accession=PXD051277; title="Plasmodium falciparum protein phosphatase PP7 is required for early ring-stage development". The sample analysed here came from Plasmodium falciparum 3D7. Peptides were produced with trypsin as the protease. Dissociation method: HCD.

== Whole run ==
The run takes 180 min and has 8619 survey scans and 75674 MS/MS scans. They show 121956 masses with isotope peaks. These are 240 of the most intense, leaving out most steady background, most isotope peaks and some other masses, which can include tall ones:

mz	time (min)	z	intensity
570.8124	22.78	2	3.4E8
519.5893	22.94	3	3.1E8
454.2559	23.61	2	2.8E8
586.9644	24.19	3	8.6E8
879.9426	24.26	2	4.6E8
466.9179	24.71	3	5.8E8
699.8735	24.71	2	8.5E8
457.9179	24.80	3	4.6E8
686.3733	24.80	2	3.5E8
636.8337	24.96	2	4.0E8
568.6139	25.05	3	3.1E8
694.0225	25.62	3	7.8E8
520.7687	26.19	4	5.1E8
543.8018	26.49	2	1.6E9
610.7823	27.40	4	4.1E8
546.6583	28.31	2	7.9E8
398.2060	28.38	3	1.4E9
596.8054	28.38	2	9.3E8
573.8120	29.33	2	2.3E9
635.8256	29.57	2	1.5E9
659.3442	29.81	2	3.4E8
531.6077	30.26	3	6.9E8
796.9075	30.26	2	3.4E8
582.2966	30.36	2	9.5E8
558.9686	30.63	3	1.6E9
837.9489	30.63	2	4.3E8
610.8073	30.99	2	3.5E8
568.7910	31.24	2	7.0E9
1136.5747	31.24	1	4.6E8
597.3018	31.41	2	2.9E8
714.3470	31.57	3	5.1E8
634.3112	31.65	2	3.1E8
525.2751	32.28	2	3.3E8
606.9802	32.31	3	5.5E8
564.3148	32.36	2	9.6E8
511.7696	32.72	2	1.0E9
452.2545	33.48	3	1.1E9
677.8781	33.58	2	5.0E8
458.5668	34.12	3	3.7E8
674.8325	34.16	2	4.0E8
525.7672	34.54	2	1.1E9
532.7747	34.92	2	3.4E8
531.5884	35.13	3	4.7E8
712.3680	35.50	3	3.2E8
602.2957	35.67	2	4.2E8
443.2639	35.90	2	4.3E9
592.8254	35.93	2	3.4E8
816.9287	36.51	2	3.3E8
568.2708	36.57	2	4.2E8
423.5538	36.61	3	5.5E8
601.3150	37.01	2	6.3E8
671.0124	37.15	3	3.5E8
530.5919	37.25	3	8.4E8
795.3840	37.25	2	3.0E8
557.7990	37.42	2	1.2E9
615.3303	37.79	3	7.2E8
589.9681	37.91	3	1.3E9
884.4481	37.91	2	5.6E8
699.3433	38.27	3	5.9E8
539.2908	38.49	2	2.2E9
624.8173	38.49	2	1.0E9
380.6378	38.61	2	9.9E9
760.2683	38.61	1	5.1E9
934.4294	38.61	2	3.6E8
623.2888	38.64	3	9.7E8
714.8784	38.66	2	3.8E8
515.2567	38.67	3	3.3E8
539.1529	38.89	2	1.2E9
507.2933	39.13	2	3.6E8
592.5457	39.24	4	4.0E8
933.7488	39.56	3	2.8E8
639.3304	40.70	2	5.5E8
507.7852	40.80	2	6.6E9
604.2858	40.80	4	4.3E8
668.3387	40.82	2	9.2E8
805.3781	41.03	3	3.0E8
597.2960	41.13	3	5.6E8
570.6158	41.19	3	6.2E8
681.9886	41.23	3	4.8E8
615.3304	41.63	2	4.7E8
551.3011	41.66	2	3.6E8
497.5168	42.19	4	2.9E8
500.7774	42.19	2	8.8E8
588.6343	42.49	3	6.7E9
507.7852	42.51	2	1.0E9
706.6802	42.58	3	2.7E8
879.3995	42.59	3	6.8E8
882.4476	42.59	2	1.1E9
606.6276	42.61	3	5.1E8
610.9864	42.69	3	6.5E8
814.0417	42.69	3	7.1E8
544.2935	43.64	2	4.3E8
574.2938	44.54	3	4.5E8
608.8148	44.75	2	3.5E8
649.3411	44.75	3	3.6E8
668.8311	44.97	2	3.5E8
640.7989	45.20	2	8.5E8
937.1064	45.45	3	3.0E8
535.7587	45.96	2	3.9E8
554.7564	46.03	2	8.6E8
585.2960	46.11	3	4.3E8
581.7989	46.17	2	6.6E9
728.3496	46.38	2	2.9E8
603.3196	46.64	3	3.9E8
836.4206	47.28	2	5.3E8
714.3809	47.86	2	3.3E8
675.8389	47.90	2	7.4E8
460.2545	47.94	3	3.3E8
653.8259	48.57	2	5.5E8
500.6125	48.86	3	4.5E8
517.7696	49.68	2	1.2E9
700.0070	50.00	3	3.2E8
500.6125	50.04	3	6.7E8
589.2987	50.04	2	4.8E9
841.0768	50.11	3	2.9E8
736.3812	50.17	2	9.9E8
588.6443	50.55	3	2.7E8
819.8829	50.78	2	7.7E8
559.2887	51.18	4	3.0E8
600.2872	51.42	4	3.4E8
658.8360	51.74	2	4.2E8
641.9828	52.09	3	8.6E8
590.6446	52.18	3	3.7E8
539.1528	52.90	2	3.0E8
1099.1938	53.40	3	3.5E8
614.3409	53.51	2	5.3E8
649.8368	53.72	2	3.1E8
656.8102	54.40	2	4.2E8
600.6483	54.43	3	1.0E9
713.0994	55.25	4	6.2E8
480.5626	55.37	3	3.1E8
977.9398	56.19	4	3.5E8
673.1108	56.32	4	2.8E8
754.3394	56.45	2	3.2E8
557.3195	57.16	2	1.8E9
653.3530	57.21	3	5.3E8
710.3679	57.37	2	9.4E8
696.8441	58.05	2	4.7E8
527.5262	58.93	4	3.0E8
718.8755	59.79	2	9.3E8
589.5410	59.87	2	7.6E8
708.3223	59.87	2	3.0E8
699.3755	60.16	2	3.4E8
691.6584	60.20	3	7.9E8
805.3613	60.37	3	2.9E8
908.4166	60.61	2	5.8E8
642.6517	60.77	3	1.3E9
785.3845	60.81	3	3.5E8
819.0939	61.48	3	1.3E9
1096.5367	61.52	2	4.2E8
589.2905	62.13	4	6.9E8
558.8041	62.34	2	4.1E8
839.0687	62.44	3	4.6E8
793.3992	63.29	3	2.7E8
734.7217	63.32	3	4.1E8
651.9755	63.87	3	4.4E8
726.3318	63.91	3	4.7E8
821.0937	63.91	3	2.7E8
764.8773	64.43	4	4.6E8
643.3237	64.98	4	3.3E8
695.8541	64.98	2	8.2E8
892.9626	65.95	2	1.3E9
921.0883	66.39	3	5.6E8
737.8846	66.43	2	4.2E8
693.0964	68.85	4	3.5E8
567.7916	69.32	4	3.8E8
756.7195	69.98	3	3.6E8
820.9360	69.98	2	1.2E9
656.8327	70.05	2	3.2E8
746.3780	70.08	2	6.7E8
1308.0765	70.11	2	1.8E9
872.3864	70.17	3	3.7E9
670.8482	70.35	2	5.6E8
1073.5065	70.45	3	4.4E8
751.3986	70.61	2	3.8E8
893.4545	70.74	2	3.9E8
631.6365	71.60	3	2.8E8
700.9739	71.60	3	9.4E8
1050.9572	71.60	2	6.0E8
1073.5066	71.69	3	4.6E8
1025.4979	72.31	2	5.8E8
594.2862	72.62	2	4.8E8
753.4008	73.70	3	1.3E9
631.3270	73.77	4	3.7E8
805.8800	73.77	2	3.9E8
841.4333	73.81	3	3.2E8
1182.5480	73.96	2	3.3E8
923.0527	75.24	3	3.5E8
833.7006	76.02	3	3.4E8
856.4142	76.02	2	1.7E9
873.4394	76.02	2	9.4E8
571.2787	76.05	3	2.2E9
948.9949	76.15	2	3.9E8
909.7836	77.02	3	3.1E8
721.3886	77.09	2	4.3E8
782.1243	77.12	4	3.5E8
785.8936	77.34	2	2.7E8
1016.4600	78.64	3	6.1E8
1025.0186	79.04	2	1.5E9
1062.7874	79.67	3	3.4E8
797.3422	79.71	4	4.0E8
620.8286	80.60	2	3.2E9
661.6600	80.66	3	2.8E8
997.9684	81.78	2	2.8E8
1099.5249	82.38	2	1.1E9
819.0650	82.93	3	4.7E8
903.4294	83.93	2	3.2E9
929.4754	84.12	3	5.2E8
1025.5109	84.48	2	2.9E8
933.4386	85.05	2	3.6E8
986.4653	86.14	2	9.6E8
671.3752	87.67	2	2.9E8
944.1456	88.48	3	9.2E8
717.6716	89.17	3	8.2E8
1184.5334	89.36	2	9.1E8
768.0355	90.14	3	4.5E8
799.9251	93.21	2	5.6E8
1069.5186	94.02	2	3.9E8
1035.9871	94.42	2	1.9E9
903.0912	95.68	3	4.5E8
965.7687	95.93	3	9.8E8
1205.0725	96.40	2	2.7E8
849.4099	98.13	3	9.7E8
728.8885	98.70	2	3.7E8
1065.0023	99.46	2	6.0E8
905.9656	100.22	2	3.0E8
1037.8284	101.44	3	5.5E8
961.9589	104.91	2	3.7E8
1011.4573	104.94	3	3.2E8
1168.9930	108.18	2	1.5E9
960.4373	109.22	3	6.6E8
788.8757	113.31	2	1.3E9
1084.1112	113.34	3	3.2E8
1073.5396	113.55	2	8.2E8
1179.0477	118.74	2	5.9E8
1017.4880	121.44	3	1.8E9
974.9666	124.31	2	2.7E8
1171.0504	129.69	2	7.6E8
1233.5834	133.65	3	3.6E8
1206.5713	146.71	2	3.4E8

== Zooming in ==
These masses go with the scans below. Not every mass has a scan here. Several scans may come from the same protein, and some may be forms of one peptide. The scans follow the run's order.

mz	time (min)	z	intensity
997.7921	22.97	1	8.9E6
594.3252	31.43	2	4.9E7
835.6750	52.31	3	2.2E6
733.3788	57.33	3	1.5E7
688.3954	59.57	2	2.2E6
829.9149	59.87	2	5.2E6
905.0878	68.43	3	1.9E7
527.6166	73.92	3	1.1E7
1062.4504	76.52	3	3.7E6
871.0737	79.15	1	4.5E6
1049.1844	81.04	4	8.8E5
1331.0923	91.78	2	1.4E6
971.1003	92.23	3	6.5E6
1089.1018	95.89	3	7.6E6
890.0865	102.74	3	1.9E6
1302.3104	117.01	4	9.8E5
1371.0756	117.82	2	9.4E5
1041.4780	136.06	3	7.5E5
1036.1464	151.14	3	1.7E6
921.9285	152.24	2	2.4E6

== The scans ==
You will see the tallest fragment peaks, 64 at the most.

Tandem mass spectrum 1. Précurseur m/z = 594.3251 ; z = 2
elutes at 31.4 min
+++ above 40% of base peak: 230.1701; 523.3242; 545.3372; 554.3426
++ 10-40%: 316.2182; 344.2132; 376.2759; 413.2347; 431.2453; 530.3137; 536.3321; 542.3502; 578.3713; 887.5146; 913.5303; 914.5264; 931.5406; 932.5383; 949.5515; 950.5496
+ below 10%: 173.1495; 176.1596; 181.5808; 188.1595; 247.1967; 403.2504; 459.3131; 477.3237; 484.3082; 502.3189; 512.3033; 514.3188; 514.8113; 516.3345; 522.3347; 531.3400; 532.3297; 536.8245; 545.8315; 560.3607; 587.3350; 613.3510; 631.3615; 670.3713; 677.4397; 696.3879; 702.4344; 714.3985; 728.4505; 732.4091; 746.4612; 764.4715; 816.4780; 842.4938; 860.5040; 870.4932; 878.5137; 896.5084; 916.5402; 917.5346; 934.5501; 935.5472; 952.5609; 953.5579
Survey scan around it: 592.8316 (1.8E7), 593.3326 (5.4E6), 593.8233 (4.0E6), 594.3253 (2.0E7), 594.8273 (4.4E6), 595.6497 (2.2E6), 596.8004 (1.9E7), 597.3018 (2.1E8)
Ion assignments:
376.2759  y1
477.3237  y2
578.3713  y3
459.3131  y2-18
560.3607  y3-18
512.3033  b4-98
613.3510  b5-98
714.3985  b6-98
545.3372  parent-98^2
230.1701  tag ion
Assignment: [TMT6plex]-AAAS[Phospho]TTK[TMT6plex] [very low]; else [TMT6plex]-AAASTT[Phospho]K[TMT6plex] [very low]; else [TMT6plex]-AAAST[Phospho]TK[TMT6plex] [very low]
The peaks do not settle the modification site.
Source protein: RIFIN (rif, Q2XRD6), if the peptide is right

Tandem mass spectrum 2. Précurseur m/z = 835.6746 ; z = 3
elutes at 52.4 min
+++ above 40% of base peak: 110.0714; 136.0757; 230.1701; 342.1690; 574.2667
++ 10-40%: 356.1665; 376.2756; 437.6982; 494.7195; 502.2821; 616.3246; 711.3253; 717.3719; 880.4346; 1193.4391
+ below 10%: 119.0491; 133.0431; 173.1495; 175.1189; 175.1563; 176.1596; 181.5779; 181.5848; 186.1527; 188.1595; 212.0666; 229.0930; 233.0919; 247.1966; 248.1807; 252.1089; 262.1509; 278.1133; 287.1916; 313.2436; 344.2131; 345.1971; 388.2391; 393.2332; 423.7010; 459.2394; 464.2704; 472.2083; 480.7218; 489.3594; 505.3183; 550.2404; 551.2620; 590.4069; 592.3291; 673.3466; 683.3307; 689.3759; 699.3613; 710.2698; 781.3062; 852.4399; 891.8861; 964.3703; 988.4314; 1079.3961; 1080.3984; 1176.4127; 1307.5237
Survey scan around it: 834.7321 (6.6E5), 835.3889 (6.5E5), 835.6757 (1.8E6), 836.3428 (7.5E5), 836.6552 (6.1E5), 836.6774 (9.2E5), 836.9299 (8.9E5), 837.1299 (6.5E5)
Ion assignments:
175.1189  y1
262.1509  y2
550.2404  y4
710.2698  y5
781.3062  y6
345.1971  b1
459.2394  b2
574.2667  b3
711.3253  b4
356.1665  b4^2
437.6982  b5^2
988.4314  b6
494.7195  b6^2
551.2620  b7^2
964.3703  y8-98
1079.3961  y9-98
1193.4391  y10-98
683.3307  a4
278.1133  int. YN
110.0714  immonium H
133.0431  immonium C(cam)
136.0757  immonium Y
230.1701  tag ion
1080.3984  y9-98+i
Assignment: [TMT6plex]-DNDHYNLINDS[Phospho]NAC[Carbamidomethyl]C[Carbamidomethyl]QSR [high]
Source protein: Clu domain-containing protein (PF3D7_1313600, Q8IEH7)

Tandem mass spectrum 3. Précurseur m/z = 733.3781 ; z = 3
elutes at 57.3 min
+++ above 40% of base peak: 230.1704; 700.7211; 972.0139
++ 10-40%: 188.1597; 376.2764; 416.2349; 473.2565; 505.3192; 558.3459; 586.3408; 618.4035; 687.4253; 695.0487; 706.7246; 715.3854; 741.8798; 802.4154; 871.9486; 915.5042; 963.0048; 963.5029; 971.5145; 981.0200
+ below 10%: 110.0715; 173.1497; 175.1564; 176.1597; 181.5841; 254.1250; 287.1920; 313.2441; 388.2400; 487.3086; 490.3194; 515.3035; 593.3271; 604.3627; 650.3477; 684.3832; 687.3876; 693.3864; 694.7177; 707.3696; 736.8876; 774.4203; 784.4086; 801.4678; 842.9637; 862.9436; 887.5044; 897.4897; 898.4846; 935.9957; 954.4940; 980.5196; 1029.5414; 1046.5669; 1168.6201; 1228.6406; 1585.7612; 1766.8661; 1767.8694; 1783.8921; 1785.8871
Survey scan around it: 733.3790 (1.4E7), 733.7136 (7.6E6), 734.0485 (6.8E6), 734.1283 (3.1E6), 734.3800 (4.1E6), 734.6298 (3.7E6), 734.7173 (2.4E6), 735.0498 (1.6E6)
Ion assignments:
376.2764  y1
505.3192  y2
618.4035  y3
287.1920  b1
416.2349  b2
473.2565  b3
586.3408  b4
715.3854  b5
802.4154  b6
915.5042  b7
1029.5414  b8
593.3271  b9^2
650.3477  b10^2
707.3696  b11^2
487.3086  y2-18
687.4253  y4-98
801.4678  y5-98
693.3864  y10-98^2
842.9637  y13-98^2
784.4086  b6-18
897.4897  b7-18
1168.6201  b9-17
741.8798  b12-98^2
862.9436  b14-98^2
388.2400  a2
558.3459  a4
687.3876  a5
774.4203  a6
887.5044  a7
700.7211  parent-98^3
230.1704  tag ion
Assignment: [TMT6plex]-GEGIESINRNNS[Phospho]IEK[TMT6plex] [high]
Source protein: glutamate--tRNA ligase (PF3D7_1349200, Q8IDK7)

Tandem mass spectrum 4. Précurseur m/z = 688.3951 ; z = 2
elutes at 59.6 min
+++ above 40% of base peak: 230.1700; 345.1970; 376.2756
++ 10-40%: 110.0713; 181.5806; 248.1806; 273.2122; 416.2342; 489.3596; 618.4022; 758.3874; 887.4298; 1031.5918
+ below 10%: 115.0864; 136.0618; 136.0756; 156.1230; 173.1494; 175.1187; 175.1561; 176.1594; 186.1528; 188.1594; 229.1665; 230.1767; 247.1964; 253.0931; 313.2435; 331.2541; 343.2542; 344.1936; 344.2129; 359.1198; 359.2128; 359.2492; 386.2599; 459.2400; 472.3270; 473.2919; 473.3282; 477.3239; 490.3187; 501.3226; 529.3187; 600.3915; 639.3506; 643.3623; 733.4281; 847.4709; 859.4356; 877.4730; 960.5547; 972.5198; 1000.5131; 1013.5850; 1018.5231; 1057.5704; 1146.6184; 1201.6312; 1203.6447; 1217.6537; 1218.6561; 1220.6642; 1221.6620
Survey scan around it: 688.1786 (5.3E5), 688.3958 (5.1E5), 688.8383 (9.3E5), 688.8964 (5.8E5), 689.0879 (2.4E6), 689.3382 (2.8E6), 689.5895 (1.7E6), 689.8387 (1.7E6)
Ion assignments:
376.2756  y1
489.3596  y2
618.4022  y3
960.5547  y6
1031.5918  y7
345.1970  b1
416.2342  b2
758.3874  b5
887.4298  b6
1000.5131  b7
359.2492  y1-17
600.3915  y3-18
1013.5850  y7-18
859.4356  a6
972.5198  a7
230.1700  tag ion
Assignment: [TMT6plex]-DANVEELK[TMT6plex] [medium]
Source protein: glutamate--tRNA ligase (PF3D7_1349200, Q8IDK7), if the peptide is right

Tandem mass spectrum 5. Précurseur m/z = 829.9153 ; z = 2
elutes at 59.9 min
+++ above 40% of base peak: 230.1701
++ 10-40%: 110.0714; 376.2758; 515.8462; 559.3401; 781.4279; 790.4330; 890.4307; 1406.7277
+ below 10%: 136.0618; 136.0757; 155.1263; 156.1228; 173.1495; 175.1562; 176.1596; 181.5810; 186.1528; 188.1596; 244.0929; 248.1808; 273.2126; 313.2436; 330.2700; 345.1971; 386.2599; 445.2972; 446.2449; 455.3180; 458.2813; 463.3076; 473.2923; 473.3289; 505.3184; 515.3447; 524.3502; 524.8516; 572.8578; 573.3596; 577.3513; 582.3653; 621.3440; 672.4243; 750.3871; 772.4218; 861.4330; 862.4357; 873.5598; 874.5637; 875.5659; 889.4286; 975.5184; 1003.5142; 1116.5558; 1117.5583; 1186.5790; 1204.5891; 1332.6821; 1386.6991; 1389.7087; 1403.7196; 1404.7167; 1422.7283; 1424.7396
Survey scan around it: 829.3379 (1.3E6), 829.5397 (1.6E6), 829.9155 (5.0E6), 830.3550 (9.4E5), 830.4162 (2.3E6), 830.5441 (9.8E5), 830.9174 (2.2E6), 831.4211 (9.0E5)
Ion assignments:
376.2758  y1
889.4286  b5
1116.5558  b7
445.2972  y2-98
559.3401  y3-98
672.4243  y4-98
515.3447  y5-98^2
572.8578  y6-98^2
861.4330  a5
230.1701  tag ion
Assignment: [Acetyl]-MQDDK[TMT6plex]INS[Phospho]K[TMT6plex] [high]
Source protein: Nascent polypeptide-associated complex subunit alpha, putative (PF3D7_0621800, C6KT55)

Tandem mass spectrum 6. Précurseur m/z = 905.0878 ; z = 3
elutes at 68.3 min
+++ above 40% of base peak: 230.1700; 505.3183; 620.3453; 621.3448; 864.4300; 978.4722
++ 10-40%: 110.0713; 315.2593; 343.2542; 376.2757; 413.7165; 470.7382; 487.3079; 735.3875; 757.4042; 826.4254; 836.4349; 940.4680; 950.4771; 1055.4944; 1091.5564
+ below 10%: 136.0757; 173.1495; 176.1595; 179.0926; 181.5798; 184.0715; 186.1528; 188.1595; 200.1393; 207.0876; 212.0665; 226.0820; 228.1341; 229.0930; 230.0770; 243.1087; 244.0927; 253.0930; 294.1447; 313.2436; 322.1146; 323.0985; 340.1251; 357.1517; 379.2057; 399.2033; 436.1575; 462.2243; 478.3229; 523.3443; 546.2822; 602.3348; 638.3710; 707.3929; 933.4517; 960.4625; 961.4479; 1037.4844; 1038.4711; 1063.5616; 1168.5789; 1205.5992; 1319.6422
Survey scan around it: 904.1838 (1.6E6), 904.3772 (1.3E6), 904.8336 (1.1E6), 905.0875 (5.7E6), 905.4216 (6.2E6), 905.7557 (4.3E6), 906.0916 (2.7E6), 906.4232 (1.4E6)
Ion assignments:
376.2757  y1
505.3183  y2
620.3453  y3
757.4042  y4
379.2057  y4^2
343.2542  b1
621.3448  b3
735.3875  b4
864.4300  b5
978.4722  b6
1091.5564  b7
1205.5992  b8
1319.6422  b9
487.3079  y2-18
602.3348  y3-18
826.4254  y5-98
413.7165  y5-98^2
940.4680  y6-98
470.7382  y6-98^2
1055.4944  y7-98
1168.5789  y8-98
960.4625  b6-18
961.4479  b6-17
315.2593  a1
478.3229  a2
707.3929  a4
836.4349  a5
950.4771  a6
1063.5616  a7
200.1393  int. NI-28
226.0820  int. NE-18
228.1341  int. NI
229.0930  int. NN
230.0770  int. DN
243.1087  int. NQ
244.0927  int. NE
253.0930  int. HD
357.1517  int. NNQ
110.0713  immonium H
136.0757  immonium Y
230.1700  tag ion
Assignment: [TMT6plex]-LYDNENINNQIDNS[Phospho]HDEK[TMT6plex] [high]
Source protein: Clu domain-containing protein (PF3D7_1313600, Q8IEH7)

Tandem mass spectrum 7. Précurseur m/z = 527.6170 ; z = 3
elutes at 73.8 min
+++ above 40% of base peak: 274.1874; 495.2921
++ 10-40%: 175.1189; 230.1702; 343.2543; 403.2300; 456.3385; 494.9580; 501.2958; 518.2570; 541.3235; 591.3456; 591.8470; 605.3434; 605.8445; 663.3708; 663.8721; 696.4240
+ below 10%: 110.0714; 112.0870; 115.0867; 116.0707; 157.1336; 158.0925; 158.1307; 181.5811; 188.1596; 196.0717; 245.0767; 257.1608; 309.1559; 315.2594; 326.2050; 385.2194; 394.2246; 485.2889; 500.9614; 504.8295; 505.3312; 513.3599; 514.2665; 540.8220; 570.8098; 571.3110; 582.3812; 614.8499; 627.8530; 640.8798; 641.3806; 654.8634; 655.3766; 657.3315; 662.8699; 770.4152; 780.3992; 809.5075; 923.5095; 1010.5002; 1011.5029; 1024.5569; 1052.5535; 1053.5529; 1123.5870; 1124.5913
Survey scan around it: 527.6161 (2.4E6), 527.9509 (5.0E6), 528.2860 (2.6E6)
Ion assignments:
175.1189  y1
274.1874  y2
403.2300  y3
518.2570  y4
394.2246  y6^2
343.2543  b1
456.3385  b2
513.3599  b3
158.0925  y1-17
257.1608  y2-17
385.2194  y3-18
657.3315  y5-17
770.4152  y6-17
514.2665  y9-98^2
570.8098  y10-98^2
582.3812  b4-98
696.4240  b5-98
809.5075  b6-98
540.8220  b8-98^2
605.3434  b9-98^2
315.2594  a1
494.9580  parent-98^3
245.0767  int. DE
112.0870  immonium R-17
230.1702  tag ion
541.3235  b8-98^2+i
571.3110  y10-98^2+i
605.8445  b9-98^2+i
Assignment: [TMT6plex]-LIGS[Phospho]NLRDEVR [high]
Source protein: BET1-like protein, putative (PF3D7_1011200.1, Q8IJT3)

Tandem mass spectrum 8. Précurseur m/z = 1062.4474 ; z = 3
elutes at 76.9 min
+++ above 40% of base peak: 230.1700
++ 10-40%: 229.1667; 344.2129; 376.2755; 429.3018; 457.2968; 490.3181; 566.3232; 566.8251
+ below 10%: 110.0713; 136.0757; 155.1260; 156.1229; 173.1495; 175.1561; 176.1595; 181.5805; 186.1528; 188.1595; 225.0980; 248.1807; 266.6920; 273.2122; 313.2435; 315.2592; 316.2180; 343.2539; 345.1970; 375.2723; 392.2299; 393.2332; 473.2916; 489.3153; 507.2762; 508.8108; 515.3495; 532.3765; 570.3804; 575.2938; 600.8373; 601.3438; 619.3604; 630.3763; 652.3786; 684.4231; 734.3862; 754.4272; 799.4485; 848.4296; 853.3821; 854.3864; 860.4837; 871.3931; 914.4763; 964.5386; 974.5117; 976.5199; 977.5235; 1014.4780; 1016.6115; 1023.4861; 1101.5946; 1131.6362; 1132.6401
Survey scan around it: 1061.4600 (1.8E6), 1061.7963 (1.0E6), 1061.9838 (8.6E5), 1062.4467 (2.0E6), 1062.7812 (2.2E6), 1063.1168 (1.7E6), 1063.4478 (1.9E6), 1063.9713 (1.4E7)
Ion assignments:
376.2755  y1
490.3181  y2
619.3604  y3
734.3862  y4
848.4296  y5
343.2539  b1
457.2968  b2
1016.6115  b5
508.8108  b5^2
1131.6362  b6
566.3232  b6^2
473.2916  y2-17
601.3438  y3-18
315.2592  a1
429.3018  a2
230.1700  tag ion
566.8251  b6^2+i
Assignment: [TMT6plex]-INSK[TMT6plex]DDIS[Phospho]SSS[Phospho]S[Phospho]C[Carbamidomethyl]EENDENK[TMT6plex] [very low]; else [TMT6plex]-INSK[TMT6plex]DDIS[Phospho]SS[Phospho]S[Phospho]SC[Carbamidomethyl]EENDENK[TMT6plex] [very low]; else [TMT6plex]-INSK[TMT6plex]DDIS[Phospho]S[Phospho]SSS[Phospho]C[Carbamidomethyl]EENDENK[TMT6plex] [very low]; else [TMT6plex]-INSK[TMT6plex]DDIS[Phospho]S[Phospho]SS[Phospho]SC[Carbamidomethyl]EENDENK[TMT6plex] [very low]
The peaks do not settle the modification site.
Source protein: Nascent polypeptide-associated complex subunit alpha, putative (PF3D7_0621800, C6KT55), if the peptide is right

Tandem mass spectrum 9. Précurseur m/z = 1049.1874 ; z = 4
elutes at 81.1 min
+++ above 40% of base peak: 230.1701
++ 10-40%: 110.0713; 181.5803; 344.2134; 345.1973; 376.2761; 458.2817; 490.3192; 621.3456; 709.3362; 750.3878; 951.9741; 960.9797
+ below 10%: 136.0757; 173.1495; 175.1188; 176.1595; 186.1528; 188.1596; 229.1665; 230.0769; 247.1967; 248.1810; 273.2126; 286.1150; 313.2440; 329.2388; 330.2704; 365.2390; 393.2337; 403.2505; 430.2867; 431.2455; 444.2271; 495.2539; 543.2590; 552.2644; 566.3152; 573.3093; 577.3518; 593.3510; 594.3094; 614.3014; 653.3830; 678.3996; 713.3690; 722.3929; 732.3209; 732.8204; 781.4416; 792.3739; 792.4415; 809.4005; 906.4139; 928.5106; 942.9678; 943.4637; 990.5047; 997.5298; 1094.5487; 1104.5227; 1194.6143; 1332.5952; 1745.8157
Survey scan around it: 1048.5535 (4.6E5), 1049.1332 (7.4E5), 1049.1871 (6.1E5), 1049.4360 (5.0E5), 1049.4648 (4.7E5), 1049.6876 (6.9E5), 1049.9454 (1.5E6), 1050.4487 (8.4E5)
Ion assignments:
376.2761  y1
490.3192  y2
577.3518  y3
678.3996  y4
792.4415  y5
345.1973  b1
458.2817  b2
621.3456  b3
750.3878  b4
444.2271  b5^2
552.2644  b7^2
732.3209  b10^2
990.5047  y7-64
543.2590  b7-18^2
430.2867  a2
593.3510  a3
722.3929  a4
110.0713  immonium H
136.0757  immonium Y
230.1701  tag ion
732.8204  b10^2+i
Assignment: [TMT6plex]-DIYEHTDMNDY[Phospho]MS[Phospho]DEDRLPSSHVM[Oxidation]DNTSNK[TMT6plex] [very low]; else [TMT6plex]-DIYEHTDMNDYM[Oxidation]S[Phospho]DEDRLPSS[Phospho]HVMDNTSNK[TMT6plex] [very low]; else [TMT6plex]-DIYEHTDMNDYM[Oxidation]S[Phospho]DEDRLPS[Phospho]SHVMDNTSNK[TMT6plex] [very low]; else [TMT6plex]-DIYEHTDMNDYM[Oxidation]SDEDRLPS[Phospho]S[Phospho]HVMDNTSNK[TMT6plex] [very low]
The peaks do not settle the modification site.
Source protein: Clu domain-containing protein (PF3D7_1313600, Q8IEH7), if the peptide is right

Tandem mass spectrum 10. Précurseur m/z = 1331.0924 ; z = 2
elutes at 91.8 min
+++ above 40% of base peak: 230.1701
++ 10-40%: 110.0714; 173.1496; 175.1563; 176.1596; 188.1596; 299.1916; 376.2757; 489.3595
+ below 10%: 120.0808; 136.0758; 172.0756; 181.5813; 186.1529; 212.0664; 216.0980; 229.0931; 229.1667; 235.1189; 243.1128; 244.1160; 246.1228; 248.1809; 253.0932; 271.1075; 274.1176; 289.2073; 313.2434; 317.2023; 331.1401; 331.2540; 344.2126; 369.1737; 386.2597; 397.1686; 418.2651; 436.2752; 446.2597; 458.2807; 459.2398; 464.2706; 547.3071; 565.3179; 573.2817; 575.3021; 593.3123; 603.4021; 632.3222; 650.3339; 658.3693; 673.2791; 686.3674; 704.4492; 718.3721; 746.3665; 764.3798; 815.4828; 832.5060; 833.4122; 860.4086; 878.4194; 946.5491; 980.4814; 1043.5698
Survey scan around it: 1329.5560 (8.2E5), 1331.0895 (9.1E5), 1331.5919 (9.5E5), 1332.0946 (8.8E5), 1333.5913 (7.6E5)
Ion assignments:
376.2757  y1
489.3595  y2
603.4021  y3
704.4492  y4
832.5060  y5
946.5491  y6
317.2023  b1
464.2706  b2
593.3123  b3
650.3339  b4
764.3798  b5
878.4194  b6
815.4828  y5-17
1043.5698  y7-17
686.3674  y10-98^2
446.2597  b2-18
575.3021  b3-18
632.3222  b4-18
746.3665  b5-18
860.4086  b6-18
289.2073  a1
436.2752  a2
565.3179  a3
120.0808  immonium F
230.1701  tag ion
Assignment: [TMT6plex]-SFEGNNFS[Phospho]NNT[Phospho]NNQTNLK[TMT6plex] [low]; else [TMT6plex]-S[Phospho]FEGNNFS[Phospho]NNTNNQTNLK[TMT6plex] [very low]; else [TMT6plex]-S[Phospho]FEGNNFSNNT[Phospho]NNQTNLK[TMT6plex] [very low]
The peaks do not settle the modification site.
Source protein: Clu domain-containing protein (PF3D7_1313600, Q8IEH7)

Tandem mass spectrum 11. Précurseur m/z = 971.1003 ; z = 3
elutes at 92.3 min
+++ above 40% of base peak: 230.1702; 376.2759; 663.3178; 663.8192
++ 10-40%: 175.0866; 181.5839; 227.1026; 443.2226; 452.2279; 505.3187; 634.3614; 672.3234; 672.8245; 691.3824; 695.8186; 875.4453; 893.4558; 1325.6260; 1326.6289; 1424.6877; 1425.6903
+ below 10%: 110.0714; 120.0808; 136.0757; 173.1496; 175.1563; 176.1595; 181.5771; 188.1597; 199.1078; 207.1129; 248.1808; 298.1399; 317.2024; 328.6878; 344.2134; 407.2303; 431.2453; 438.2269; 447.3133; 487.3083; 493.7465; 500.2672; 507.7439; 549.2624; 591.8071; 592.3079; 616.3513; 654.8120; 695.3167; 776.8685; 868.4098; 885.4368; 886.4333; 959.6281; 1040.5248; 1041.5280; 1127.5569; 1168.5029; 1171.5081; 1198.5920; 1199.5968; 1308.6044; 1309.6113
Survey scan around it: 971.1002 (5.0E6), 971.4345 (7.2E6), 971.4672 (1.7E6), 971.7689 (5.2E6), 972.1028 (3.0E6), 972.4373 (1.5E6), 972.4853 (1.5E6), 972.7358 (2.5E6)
Ion assignments: nothing assigned
Assignment: not identified

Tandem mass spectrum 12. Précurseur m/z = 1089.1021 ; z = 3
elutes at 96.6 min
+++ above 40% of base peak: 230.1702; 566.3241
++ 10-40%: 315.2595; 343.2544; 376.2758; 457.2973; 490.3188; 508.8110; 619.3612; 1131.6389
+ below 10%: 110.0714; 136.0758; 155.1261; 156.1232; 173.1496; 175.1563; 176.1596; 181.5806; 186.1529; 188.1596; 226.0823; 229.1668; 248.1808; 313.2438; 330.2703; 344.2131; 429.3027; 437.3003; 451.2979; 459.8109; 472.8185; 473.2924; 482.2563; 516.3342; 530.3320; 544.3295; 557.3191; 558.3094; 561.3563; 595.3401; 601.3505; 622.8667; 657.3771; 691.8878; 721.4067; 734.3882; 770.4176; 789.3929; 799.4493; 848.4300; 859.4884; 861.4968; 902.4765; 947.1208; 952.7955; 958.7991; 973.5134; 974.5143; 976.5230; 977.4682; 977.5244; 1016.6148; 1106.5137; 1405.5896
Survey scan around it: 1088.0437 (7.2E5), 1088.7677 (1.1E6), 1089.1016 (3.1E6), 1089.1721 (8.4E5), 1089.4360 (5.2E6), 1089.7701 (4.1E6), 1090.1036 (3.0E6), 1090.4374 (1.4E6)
Ion assignments:
376.2758  y1
490.3188  y2
619.3612  y3
734.3882  y4
848.4300  y5
977.4682  y6
1106.5137  y7
343.2544  b1
457.2973  b2
544.3295  b3
451.2979  b4^2
1016.6148  b5
508.8110  b5^2
1131.6389  b6
566.3241  b6^2
622.8667  b7^2
473.2924  y2-17
601.3505  y3-18
557.3191  b6-18^2
657.3771  b8-98^2
315.2595  a1
429.3027  a2
516.3342  a3
230.1702  tag ion
Assignment: [TMT6plex]-INSK[TMT6plex]DDIS[Phospho]SS[Phospho]S[Phospho]S[Phospho]C[Carbamidomethyl]EENDENK[TMT6plex] [very low]; else [TMT6plex]-INSK[TMT6plex]DDIS[Phospho]S[Phospho]SS[Phospho]S[Phospho]C[Carbamidomethyl]EENDENK[TMT6plex] [very low]; else [TMT6plex]-INSK[TMT6plex]DDIS[Phospho]S[Phospho]S[Phospho]S[Phospho]SC[Carbamidomethyl]EENDENK[TMT6plex] [very low]; else [TMT6plex]-INSK[TMT6plex]DDIS[Phospho]S[Phospho]S[Phospho]SS[Phospho]C[Carbamidomethyl]EENDENK[TMT6plex] [very low]
The peaks do not settle the modification site.
Source protein: Nascent polypeptide-associated complex subunit alpha, putative (PF3D7_0621800, C6KT55)

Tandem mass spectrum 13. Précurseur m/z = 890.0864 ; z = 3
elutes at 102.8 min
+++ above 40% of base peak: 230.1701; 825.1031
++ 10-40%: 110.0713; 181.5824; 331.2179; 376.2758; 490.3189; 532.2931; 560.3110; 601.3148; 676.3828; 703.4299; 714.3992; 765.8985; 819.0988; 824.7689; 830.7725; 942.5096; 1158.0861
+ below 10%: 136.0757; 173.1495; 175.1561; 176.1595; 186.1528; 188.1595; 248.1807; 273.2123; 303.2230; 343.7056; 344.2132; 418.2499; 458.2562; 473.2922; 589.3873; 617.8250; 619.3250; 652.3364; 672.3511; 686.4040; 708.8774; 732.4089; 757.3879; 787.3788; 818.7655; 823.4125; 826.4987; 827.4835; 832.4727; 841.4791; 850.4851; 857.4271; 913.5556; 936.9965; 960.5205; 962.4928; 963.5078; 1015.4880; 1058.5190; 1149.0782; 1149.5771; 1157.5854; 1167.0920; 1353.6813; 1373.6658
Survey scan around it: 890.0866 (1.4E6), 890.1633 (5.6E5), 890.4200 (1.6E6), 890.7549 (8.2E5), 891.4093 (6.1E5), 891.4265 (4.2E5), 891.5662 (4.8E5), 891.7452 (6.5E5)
Ion assignments:
376.2758  y1
490.3189  y2
589.3873  y3
703.4299  y4
832.4727  y5
963.5078  y6
560.3110  y7^2
617.8250  y8^2
331.2179  b1
418.2499  b2
532.2931  b3
473.2922  y2-17
686.4040  y4-17
343.7056  y4-17^2
652.3364  y9-98^2
708.8774  y10-98^2
765.8985  y11-98^2
823.4125  y12-98^2
601.3148  b4-98
714.3992  b5-98
827.4835  b6-98
942.5096  b7-98
303.2230  a1
857.4271  parent-98^3
230.1701  tag ion
Assignment: [TMT6plex]-TSNS[Phospho]LLDNLS[Phospho]DRMENVNK[TMT6plex] [high]
Source protein: BET1-like protein, putative (PF3D7_1011200.1, Q8IJT3)

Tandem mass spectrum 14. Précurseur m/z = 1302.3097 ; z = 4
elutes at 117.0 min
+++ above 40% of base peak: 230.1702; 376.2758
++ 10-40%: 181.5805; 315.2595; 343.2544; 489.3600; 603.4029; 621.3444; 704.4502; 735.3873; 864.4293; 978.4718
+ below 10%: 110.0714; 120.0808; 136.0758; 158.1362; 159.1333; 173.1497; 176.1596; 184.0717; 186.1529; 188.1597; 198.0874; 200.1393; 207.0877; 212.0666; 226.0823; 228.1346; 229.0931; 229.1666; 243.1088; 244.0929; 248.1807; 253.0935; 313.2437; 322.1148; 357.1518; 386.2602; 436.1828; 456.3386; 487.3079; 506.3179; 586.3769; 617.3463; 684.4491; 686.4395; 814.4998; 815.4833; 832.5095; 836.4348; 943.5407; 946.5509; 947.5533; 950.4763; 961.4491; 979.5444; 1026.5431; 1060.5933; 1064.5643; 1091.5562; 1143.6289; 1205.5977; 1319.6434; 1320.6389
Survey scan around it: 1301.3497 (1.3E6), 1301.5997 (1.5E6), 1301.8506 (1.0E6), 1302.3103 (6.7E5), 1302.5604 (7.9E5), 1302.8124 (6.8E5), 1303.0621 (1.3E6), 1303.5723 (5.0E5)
Against scan 6, this peptide measures about 2492.97 Da heavier. Shared peaks include that scan's b3, b4, b5, b6, b7, b8, b9 and y1.
Ion assignments:
376.2758  y1
489.3600  y2
603.4029  y3
704.4502  y4
832.5095  y5
946.5509  y6
1060.5933  y7
343.2544  b1
506.3179  b2
621.3444  b3
735.3873  b4
864.4293  b5
978.4718  b6
1091.5562  b7
1205.5977  b8
1319.6434  b9
586.3769  y3-17
686.4395  y4-18
814.4998  y5-18
815.4833  y5-17
1143.6289  y8-98
961.4491  b6-17
315.2595  a1
836.4348  a5
950.4763  a6
200.1393  int. NI-28
226.0823  int. NE-18
228.1346  int. NI
229.0931  int. NN
243.1088  int. NQ
244.0929  int. NE
253.0935  int. HD
357.1518  int. NNQ
487.3079  int. EK[TMT6plex]
110.0714  immonium H
120.0808  immonium F
136.0758  immonium Y
230.1702  tag ion
947.5533  y6+i
1320.6389  b9+i
Assignment: [TMT6plex]-LYDNENINNQIDNS[Phospho]HDEK[TMT6plex]S[Phospho]FEGNNFS[Phospho]NNT[Phospho]NNQTNLK[TMT6plex] [medium]
Source protein: Clu domain-containing protein (PF3D7_1313600, Q8IEH7), if the peptide is right

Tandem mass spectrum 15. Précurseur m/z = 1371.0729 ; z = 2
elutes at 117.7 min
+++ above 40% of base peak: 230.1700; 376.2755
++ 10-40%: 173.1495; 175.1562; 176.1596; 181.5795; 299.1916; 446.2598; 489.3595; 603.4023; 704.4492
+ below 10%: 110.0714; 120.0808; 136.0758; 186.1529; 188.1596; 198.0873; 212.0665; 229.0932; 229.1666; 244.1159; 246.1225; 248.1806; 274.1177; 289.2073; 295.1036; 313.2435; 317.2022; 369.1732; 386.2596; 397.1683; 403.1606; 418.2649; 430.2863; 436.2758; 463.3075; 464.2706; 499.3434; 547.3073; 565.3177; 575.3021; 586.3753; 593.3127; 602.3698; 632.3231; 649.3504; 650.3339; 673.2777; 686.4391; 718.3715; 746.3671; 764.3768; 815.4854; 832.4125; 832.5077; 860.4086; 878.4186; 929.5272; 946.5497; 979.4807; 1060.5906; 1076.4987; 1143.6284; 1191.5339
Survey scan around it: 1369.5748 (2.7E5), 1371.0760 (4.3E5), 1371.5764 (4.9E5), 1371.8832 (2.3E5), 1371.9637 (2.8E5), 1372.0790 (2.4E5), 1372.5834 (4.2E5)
Ion assignments:
376.2755  y1
489.3595  y2
603.4023  y3
704.4492  y4
832.5077  y5
946.5497  y6
1060.5906  y7
397.1683  b1
673.2777  b3
586.3753  y3-17
686.4391  y4-18
815.4854  y5-17
929.5272  y6-17
1143.6284  y8-98
446.2598  b2-98
575.3021  b3-98
632.3231  b4-98
746.3671  b5-98
860.4086  b6-98
369.1732  a1
120.0808  immonium F
230.1700  tag ion
Assignment: [TMT6plex]-S[Phospho]FEGNNFS[Phospho]NNT[Phospho]NNQTNLK[TMT6plex] [medium]
Source protein: Clu domain-containing protein (PF3D7_1313600, Q8IEH7), if the peptide is right

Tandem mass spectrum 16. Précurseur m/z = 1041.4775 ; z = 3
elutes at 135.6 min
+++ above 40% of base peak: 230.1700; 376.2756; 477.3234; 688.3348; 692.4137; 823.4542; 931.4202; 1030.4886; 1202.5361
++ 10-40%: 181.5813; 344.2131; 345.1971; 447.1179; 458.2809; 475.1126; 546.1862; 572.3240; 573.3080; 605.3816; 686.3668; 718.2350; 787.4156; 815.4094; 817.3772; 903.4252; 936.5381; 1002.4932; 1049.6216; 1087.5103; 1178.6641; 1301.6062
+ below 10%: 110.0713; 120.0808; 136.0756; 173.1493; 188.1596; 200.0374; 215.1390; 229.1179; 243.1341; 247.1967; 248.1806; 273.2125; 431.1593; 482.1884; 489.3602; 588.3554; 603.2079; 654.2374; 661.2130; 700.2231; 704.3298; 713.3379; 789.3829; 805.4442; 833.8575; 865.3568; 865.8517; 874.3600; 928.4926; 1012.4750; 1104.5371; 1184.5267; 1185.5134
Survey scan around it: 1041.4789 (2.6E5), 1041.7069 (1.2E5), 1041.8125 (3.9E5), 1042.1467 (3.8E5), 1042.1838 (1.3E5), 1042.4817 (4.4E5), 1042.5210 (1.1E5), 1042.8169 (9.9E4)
Ion assignments:
376.2756  y1
477.3234  y2
605.3816  y3
692.4137  y4
823.4542  y5
936.5381  y6
1049.6216  y7
1178.6641  y8
345.1971  b1
458.2809  b2
573.3080  b3
688.3348  b4
817.3772  b5
931.4202  b6
1030.4886  b7
1087.5103  b8
1202.5361  b9
1301.6062  b10
588.3554  y3-17
805.4442  y5-18
1104.5371  y18-98^2
1012.4750  b7-18
1184.5267  b9-18
1185.5134  b9-17
789.3829  a5
903.4252  a6
1002.4932  a7
215.1390  int. EL-28
229.1179  int. LD
243.1341  int. EL
230.1700  tag ion
Assignment: [TMT6plex]-DLDDENVGDVS[Phospho]M[Oxidation]DDVELIMSQTK[TMT6plex] [high]
Source protein: Nascent polypeptide-associated complex subunit alpha, putative (PF3D7_0621800, C6KT55)

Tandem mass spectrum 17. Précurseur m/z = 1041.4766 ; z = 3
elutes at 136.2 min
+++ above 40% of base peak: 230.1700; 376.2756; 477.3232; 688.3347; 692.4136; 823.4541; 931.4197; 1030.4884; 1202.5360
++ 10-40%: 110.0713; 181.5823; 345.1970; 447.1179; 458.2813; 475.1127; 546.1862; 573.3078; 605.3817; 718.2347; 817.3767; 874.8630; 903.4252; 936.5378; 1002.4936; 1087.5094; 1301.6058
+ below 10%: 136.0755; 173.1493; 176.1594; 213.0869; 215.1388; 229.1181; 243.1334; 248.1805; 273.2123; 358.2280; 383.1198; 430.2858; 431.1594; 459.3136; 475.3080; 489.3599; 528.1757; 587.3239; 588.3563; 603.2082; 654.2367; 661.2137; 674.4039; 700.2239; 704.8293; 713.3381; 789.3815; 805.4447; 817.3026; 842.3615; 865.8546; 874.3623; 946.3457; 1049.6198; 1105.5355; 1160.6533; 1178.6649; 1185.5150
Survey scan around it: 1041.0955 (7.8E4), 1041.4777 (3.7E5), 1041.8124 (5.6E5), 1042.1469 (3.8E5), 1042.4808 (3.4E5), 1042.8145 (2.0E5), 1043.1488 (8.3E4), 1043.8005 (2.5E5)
The same precursor as scan 16. Shared peaks include scan 16's y1, y2, y3, y4, y5, y6, y7 and y8.
Ion assignments:
376.2756  y1
477.3232  y2
605.3817  y3
692.4136  y4
823.4541  y5
936.5378  y6
1049.6198  y7
1178.6649  y8
345.1970  b1
458.2813  b2
573.3078  b3
688.3347  b4
817.3767  b5
931.4197  b6
1030.4884  b7
1087.5094  b8
1202.5360  b9
1301.6058  b10
459.3136  y2-18
588.3563  y3-17
674.4039  y4-18
805.4447  y5-18
1160.6533  y8-18
1185.5150  b9-17
430.2858  a2
789.3815  a5
903.4252  a6
1002.4936  a7
215.1388  int. EL-28
229.1181  int. LD
243.1334  int. EL
230.1700  tag ion
Assignment: [TMT6plex]-DLDDENVGDVS[Phospho]M[Oxidation]DDVELIMSQTK[TMT6plex] [high]
Source protein: Nascent polypeptide-associated complex subunit alpha, putative (PF3D7_0621800, C6KT55)

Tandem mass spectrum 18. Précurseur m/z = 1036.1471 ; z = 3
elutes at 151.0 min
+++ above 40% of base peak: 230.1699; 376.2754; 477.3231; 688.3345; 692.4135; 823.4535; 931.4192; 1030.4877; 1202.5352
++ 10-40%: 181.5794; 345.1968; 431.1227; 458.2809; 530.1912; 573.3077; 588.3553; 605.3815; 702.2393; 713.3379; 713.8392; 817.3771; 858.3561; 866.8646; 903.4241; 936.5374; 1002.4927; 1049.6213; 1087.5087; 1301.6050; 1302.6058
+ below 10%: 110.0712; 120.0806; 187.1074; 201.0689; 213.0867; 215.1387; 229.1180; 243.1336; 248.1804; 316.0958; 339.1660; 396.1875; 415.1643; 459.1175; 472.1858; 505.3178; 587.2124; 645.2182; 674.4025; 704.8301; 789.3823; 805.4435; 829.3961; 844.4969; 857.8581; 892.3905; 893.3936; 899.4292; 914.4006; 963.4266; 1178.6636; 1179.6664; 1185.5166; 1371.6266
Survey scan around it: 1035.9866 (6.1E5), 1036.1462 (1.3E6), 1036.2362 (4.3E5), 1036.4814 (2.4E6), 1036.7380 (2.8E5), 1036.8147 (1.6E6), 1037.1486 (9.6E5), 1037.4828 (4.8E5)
Relative to scan 17, this peptide measures about 15.99 Da lighter. The peaks in common include scan 17's y1, y2, y3, y4, y5, y6, y7 and y8.
Ion assignments:
376.2754  y1
477.3231  y2
605.3815  y3
692.4135  y4
823.4535  y5
936.5374  y6
1049.6213  y7
1178.6636  y8
903.4241  y13^2
345.1968  b1
458.2809  b2
573.3077  b3
688.3345  b4
817.3771  b5
931.4192  b6
1030.4877  b7
1087.5087  b8
1202.5352  b9
1301.6050  b10
588.3553  y3-17
674.4025  y4-18
805.4435  y5-18
914.4006  b6-17
1185.5166  b9-17
789.3823  a5
1002.4927  a7
215.1387  int. EL-28
229.1180  int. LD
243.1336  int. EL
230.1699  tag ion
1179.6664  y8+i
1302.6058  b10+i
Assignment: [TMT6plex]-DLDDENVGDVS[Phospho]MDDVELIMSQTK[TMT6plex] [high]
Source protein: Nascent polypeptide-associated complex subunit alpha, putative (PF3D7_0621800, C6KT55)

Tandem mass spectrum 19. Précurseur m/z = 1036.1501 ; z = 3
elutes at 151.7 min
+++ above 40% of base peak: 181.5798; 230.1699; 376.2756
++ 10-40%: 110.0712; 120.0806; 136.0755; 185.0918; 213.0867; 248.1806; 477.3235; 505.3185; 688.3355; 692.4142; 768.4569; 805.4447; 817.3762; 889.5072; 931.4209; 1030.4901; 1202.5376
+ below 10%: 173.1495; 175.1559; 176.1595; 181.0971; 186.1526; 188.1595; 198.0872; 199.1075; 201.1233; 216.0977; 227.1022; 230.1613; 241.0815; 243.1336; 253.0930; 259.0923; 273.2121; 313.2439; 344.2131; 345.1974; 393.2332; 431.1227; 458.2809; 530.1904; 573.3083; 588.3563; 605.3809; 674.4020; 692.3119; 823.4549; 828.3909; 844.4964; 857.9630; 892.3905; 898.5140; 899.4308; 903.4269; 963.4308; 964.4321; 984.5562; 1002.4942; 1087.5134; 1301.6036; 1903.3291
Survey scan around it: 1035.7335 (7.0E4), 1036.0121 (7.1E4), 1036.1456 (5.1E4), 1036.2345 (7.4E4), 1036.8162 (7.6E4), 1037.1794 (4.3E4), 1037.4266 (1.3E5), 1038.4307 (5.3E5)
The same precursor as scan 18. The peaks in common include scan 18's b8, b9, b10, y1, y2, y3, y4 and y5.
Ion assignments:
376.2756  y1
477.3235  y2
605.3809  y3
692.4142  y4
823.4549  y5
345.1974  b1
458.2809  b2
573.3083  b3
688.3355  b4
817.3762  b5
931.4209  b6
1030.4901  b7
1087.5134  b8
1202.5376  b9
1301.6036  b10
230.1613  y2-18^2
588.3563  y3-17
674.4020  y4-18
805.4447  y5-18
903.4269  a6
1002.4942  a7
230.1699  tag ion
Assignment: [TMT6plex]-DLDDENVGDVS[Phospho]MDDVELIMSQTK[TMT6plex] [low]; else [TMT6plex]-DLDDENVGDVSMDDVELIMS[Phospho]QTK[TMT6plex] [low]
The peaks do not settle the modification site.
Source protein: Nascent polypeptide-associated complex subunit alpha, putative (PF3D7_0621800, C6KT55)

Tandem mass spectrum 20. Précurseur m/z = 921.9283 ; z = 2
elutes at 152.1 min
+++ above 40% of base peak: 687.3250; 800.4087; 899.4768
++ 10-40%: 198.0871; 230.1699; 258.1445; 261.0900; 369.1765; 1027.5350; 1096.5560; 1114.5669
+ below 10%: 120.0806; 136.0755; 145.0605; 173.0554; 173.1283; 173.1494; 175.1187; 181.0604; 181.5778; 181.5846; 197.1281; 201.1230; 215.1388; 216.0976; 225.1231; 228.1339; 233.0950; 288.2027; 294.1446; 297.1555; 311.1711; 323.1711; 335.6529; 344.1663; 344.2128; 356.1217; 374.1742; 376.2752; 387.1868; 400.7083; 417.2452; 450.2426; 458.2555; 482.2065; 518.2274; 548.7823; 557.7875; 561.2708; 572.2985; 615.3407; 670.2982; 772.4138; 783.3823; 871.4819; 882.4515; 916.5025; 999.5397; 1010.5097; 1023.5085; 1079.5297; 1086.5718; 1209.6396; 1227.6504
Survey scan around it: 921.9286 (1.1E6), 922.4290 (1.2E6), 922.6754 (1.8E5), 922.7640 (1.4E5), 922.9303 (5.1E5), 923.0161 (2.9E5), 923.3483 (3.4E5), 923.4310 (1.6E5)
Ion assignments:
356.1217  y3
344.2128  b1
458.2555  b2
572.2985  b3
687.3250  b4
800.4087  b5
899.4768  b6
1027.5350  b7
1114.5669  b8
1227.6504  b9
145.0605  y2-98
258.1445  y3-98
387.1868  y4-98
518.2274  y5-98
670.2982  b4-17
783.3823  b5-17
882.4515  b6-17
1010.5097  b7-17
1096.5560  b8-18
1209.6396  b9-18
772.4138  a5
871.4819  a6
999.5397  a7
1086.5718  a8
173.1283  int. SI-28
198.0871  int. QS-18
201.1230  int. SI
216.0976  int. QS
228.1339  int. VQ
233.0950  int. ME-28
261.0900  int. ME
374.1742  int. IME
230.1699  tag ion
Assignment: [TMT6plex]-NNNDLVQSIMELS[Phospho]G [high]
Source protein: Nascent polypeptide-associated complex subunit alpha, putative (PF3D7_0621800, C6KT55)

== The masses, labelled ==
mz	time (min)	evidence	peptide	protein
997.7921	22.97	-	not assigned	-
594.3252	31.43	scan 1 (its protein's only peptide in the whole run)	[TMT6plex]-AAAS[Phospho]TTK[TMT6plex] (only a guess)	rif, if the peptide is right (rests on one peptide)
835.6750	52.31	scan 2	[TMT6plex]-DNDHYNLINDS[Phospho]NAC[Carbamidomethyl]C[Carbamidomethyl]QSR	Clu domain-containing protein (Q8IEH7)
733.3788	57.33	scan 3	[TMT6plex]-GEGIESINRNNS[Phospho]IEK[TMT6plex]	glutamate--tRNA ligase (Q8IDK7)
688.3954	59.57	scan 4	[TMT6plex]-DANVEELK[TMT6plex] (uncertain)	glutamate--tRNA ligase (Q8IDK7), if the peptide is right
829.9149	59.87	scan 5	[Acetyl]-MQDDK[TMT6plex]INS[Phospho]K[TMT6plex]	Nascent polypeptide-associated complex subunit alpha, putative (C6KT55)
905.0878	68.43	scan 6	[TMT6plex]-LYDNENINNQIDNS[Phospho]HDEK[TMT6plex]	Clu domain-containing protein (Q8IEH7)
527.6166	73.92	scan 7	[TMT6plex]-LIGS[Phospho]NLRDEVR	BET1-like protein, putative (Q8IJT3)
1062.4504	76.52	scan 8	[TMT6plex]-INSK[TMT6plex]DDIS[Phospho]SSS[Phospho]S[Phospho]C[Carbamidomethyl]EENDENK[TMT6plex] (only a guess)	Nascent polypeptide-associated complex subunit alpha, putative (C6KT55), if the peptide is right
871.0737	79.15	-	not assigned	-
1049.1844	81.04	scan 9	[TMT6plex]-DIYEHTDMNDY[Phospho]MS[Phospho]DEDRLPSSHVM[Oxidation]DNTSNK[TMT6plex] (only a guess)	Clu domain-containing protein (Q8IEH7), if the peptide is right
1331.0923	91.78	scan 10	[TMT6plex]-SFEGNNFS[Phospho]NNT[Phospho]NNQTNLK[TMT6plex] (site uncertain)	Clu domain-containing protein (Q8IEH7)
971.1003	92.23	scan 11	not assigned	-
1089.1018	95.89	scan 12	[TMT6plex]-INSK[TMT6plex]DDIS[Phospho]SS[Phospho]S[Phospho]S[Phospho]C[Carbamidomethyl]EENDENK[TMT6plex] (site uncertain)	Nascent polypeptide-associated complex subunit alpha, putative (C6KT55)
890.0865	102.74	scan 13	[TMT6plex]-TSNS[Phospho]LLDNLS[Phospho]DRMENVNK[TMT6plex]	BET1-like protein, putative (Q8IJT3)
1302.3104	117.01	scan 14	[TMT6plex]-LYDNENINNQIDNS[Phospho]HDEK[TMT6plex]S[Phospho]FEGNNFS[Phospho]NNT[Phospho]NNQTNLK[TMT6plex] (uncertain)	Clu domain-containing protein (Q8IEH7), if the peptide is right
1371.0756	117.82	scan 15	[TMT6plex]-S[Phospho]FEGNNFS[Phospho]NNT[Phospho]NNQTNLK[TMT6plex] (uncertain)	Clu domain-containing protein (Q8IEH7), if the peptide is right
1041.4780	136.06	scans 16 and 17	[TMT6plex]-DLDDENVGDVS[Phospho]M[Oxidation]DDVELIMSQTK[TMT6plex]	Nascent polypeptide-associated complex subunit alpha, putative (C6KT55)
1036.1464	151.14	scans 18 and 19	[TMT6plex]-DLDDENVGDVS[Phospho]MDDVELIMSQTK[TMT6plex]	Nascent polypeptide-associated complex subunit alpha, putative (C6KT55)
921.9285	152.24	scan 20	[TMT6plex]-NNNDLVQSIMELS[Phospho]G	Nascent polypeptide-associated complex subunit alpha, putative (C6KT55)

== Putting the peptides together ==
- Scans 2, 6 and 10: 3 peptides of Clu domain-containing protein (PF3D7_1313600, Q8IEH7). These scans cover residues 932-949 and 1134-1169 of its 2029 residues. Scans 9, 14 and 15 may belong here too.
- Scans 5, 12, 16, 17, 18, 19 and 20: 4 peptides of Nascent polypeptide-associated complex subunit alpha, putative (PF3D7_0621800, C6KT55). These scans cover residues 1-25, 136-158 and 171-184 of its 184 residues. Scan 8 may belong here too.
- Scans 7 and 13: 2 peptides of BET1-like protein, putative (PF3D7_1011200.1, Q8IJT3). These scans cover residues 43-71 of its 114 residues.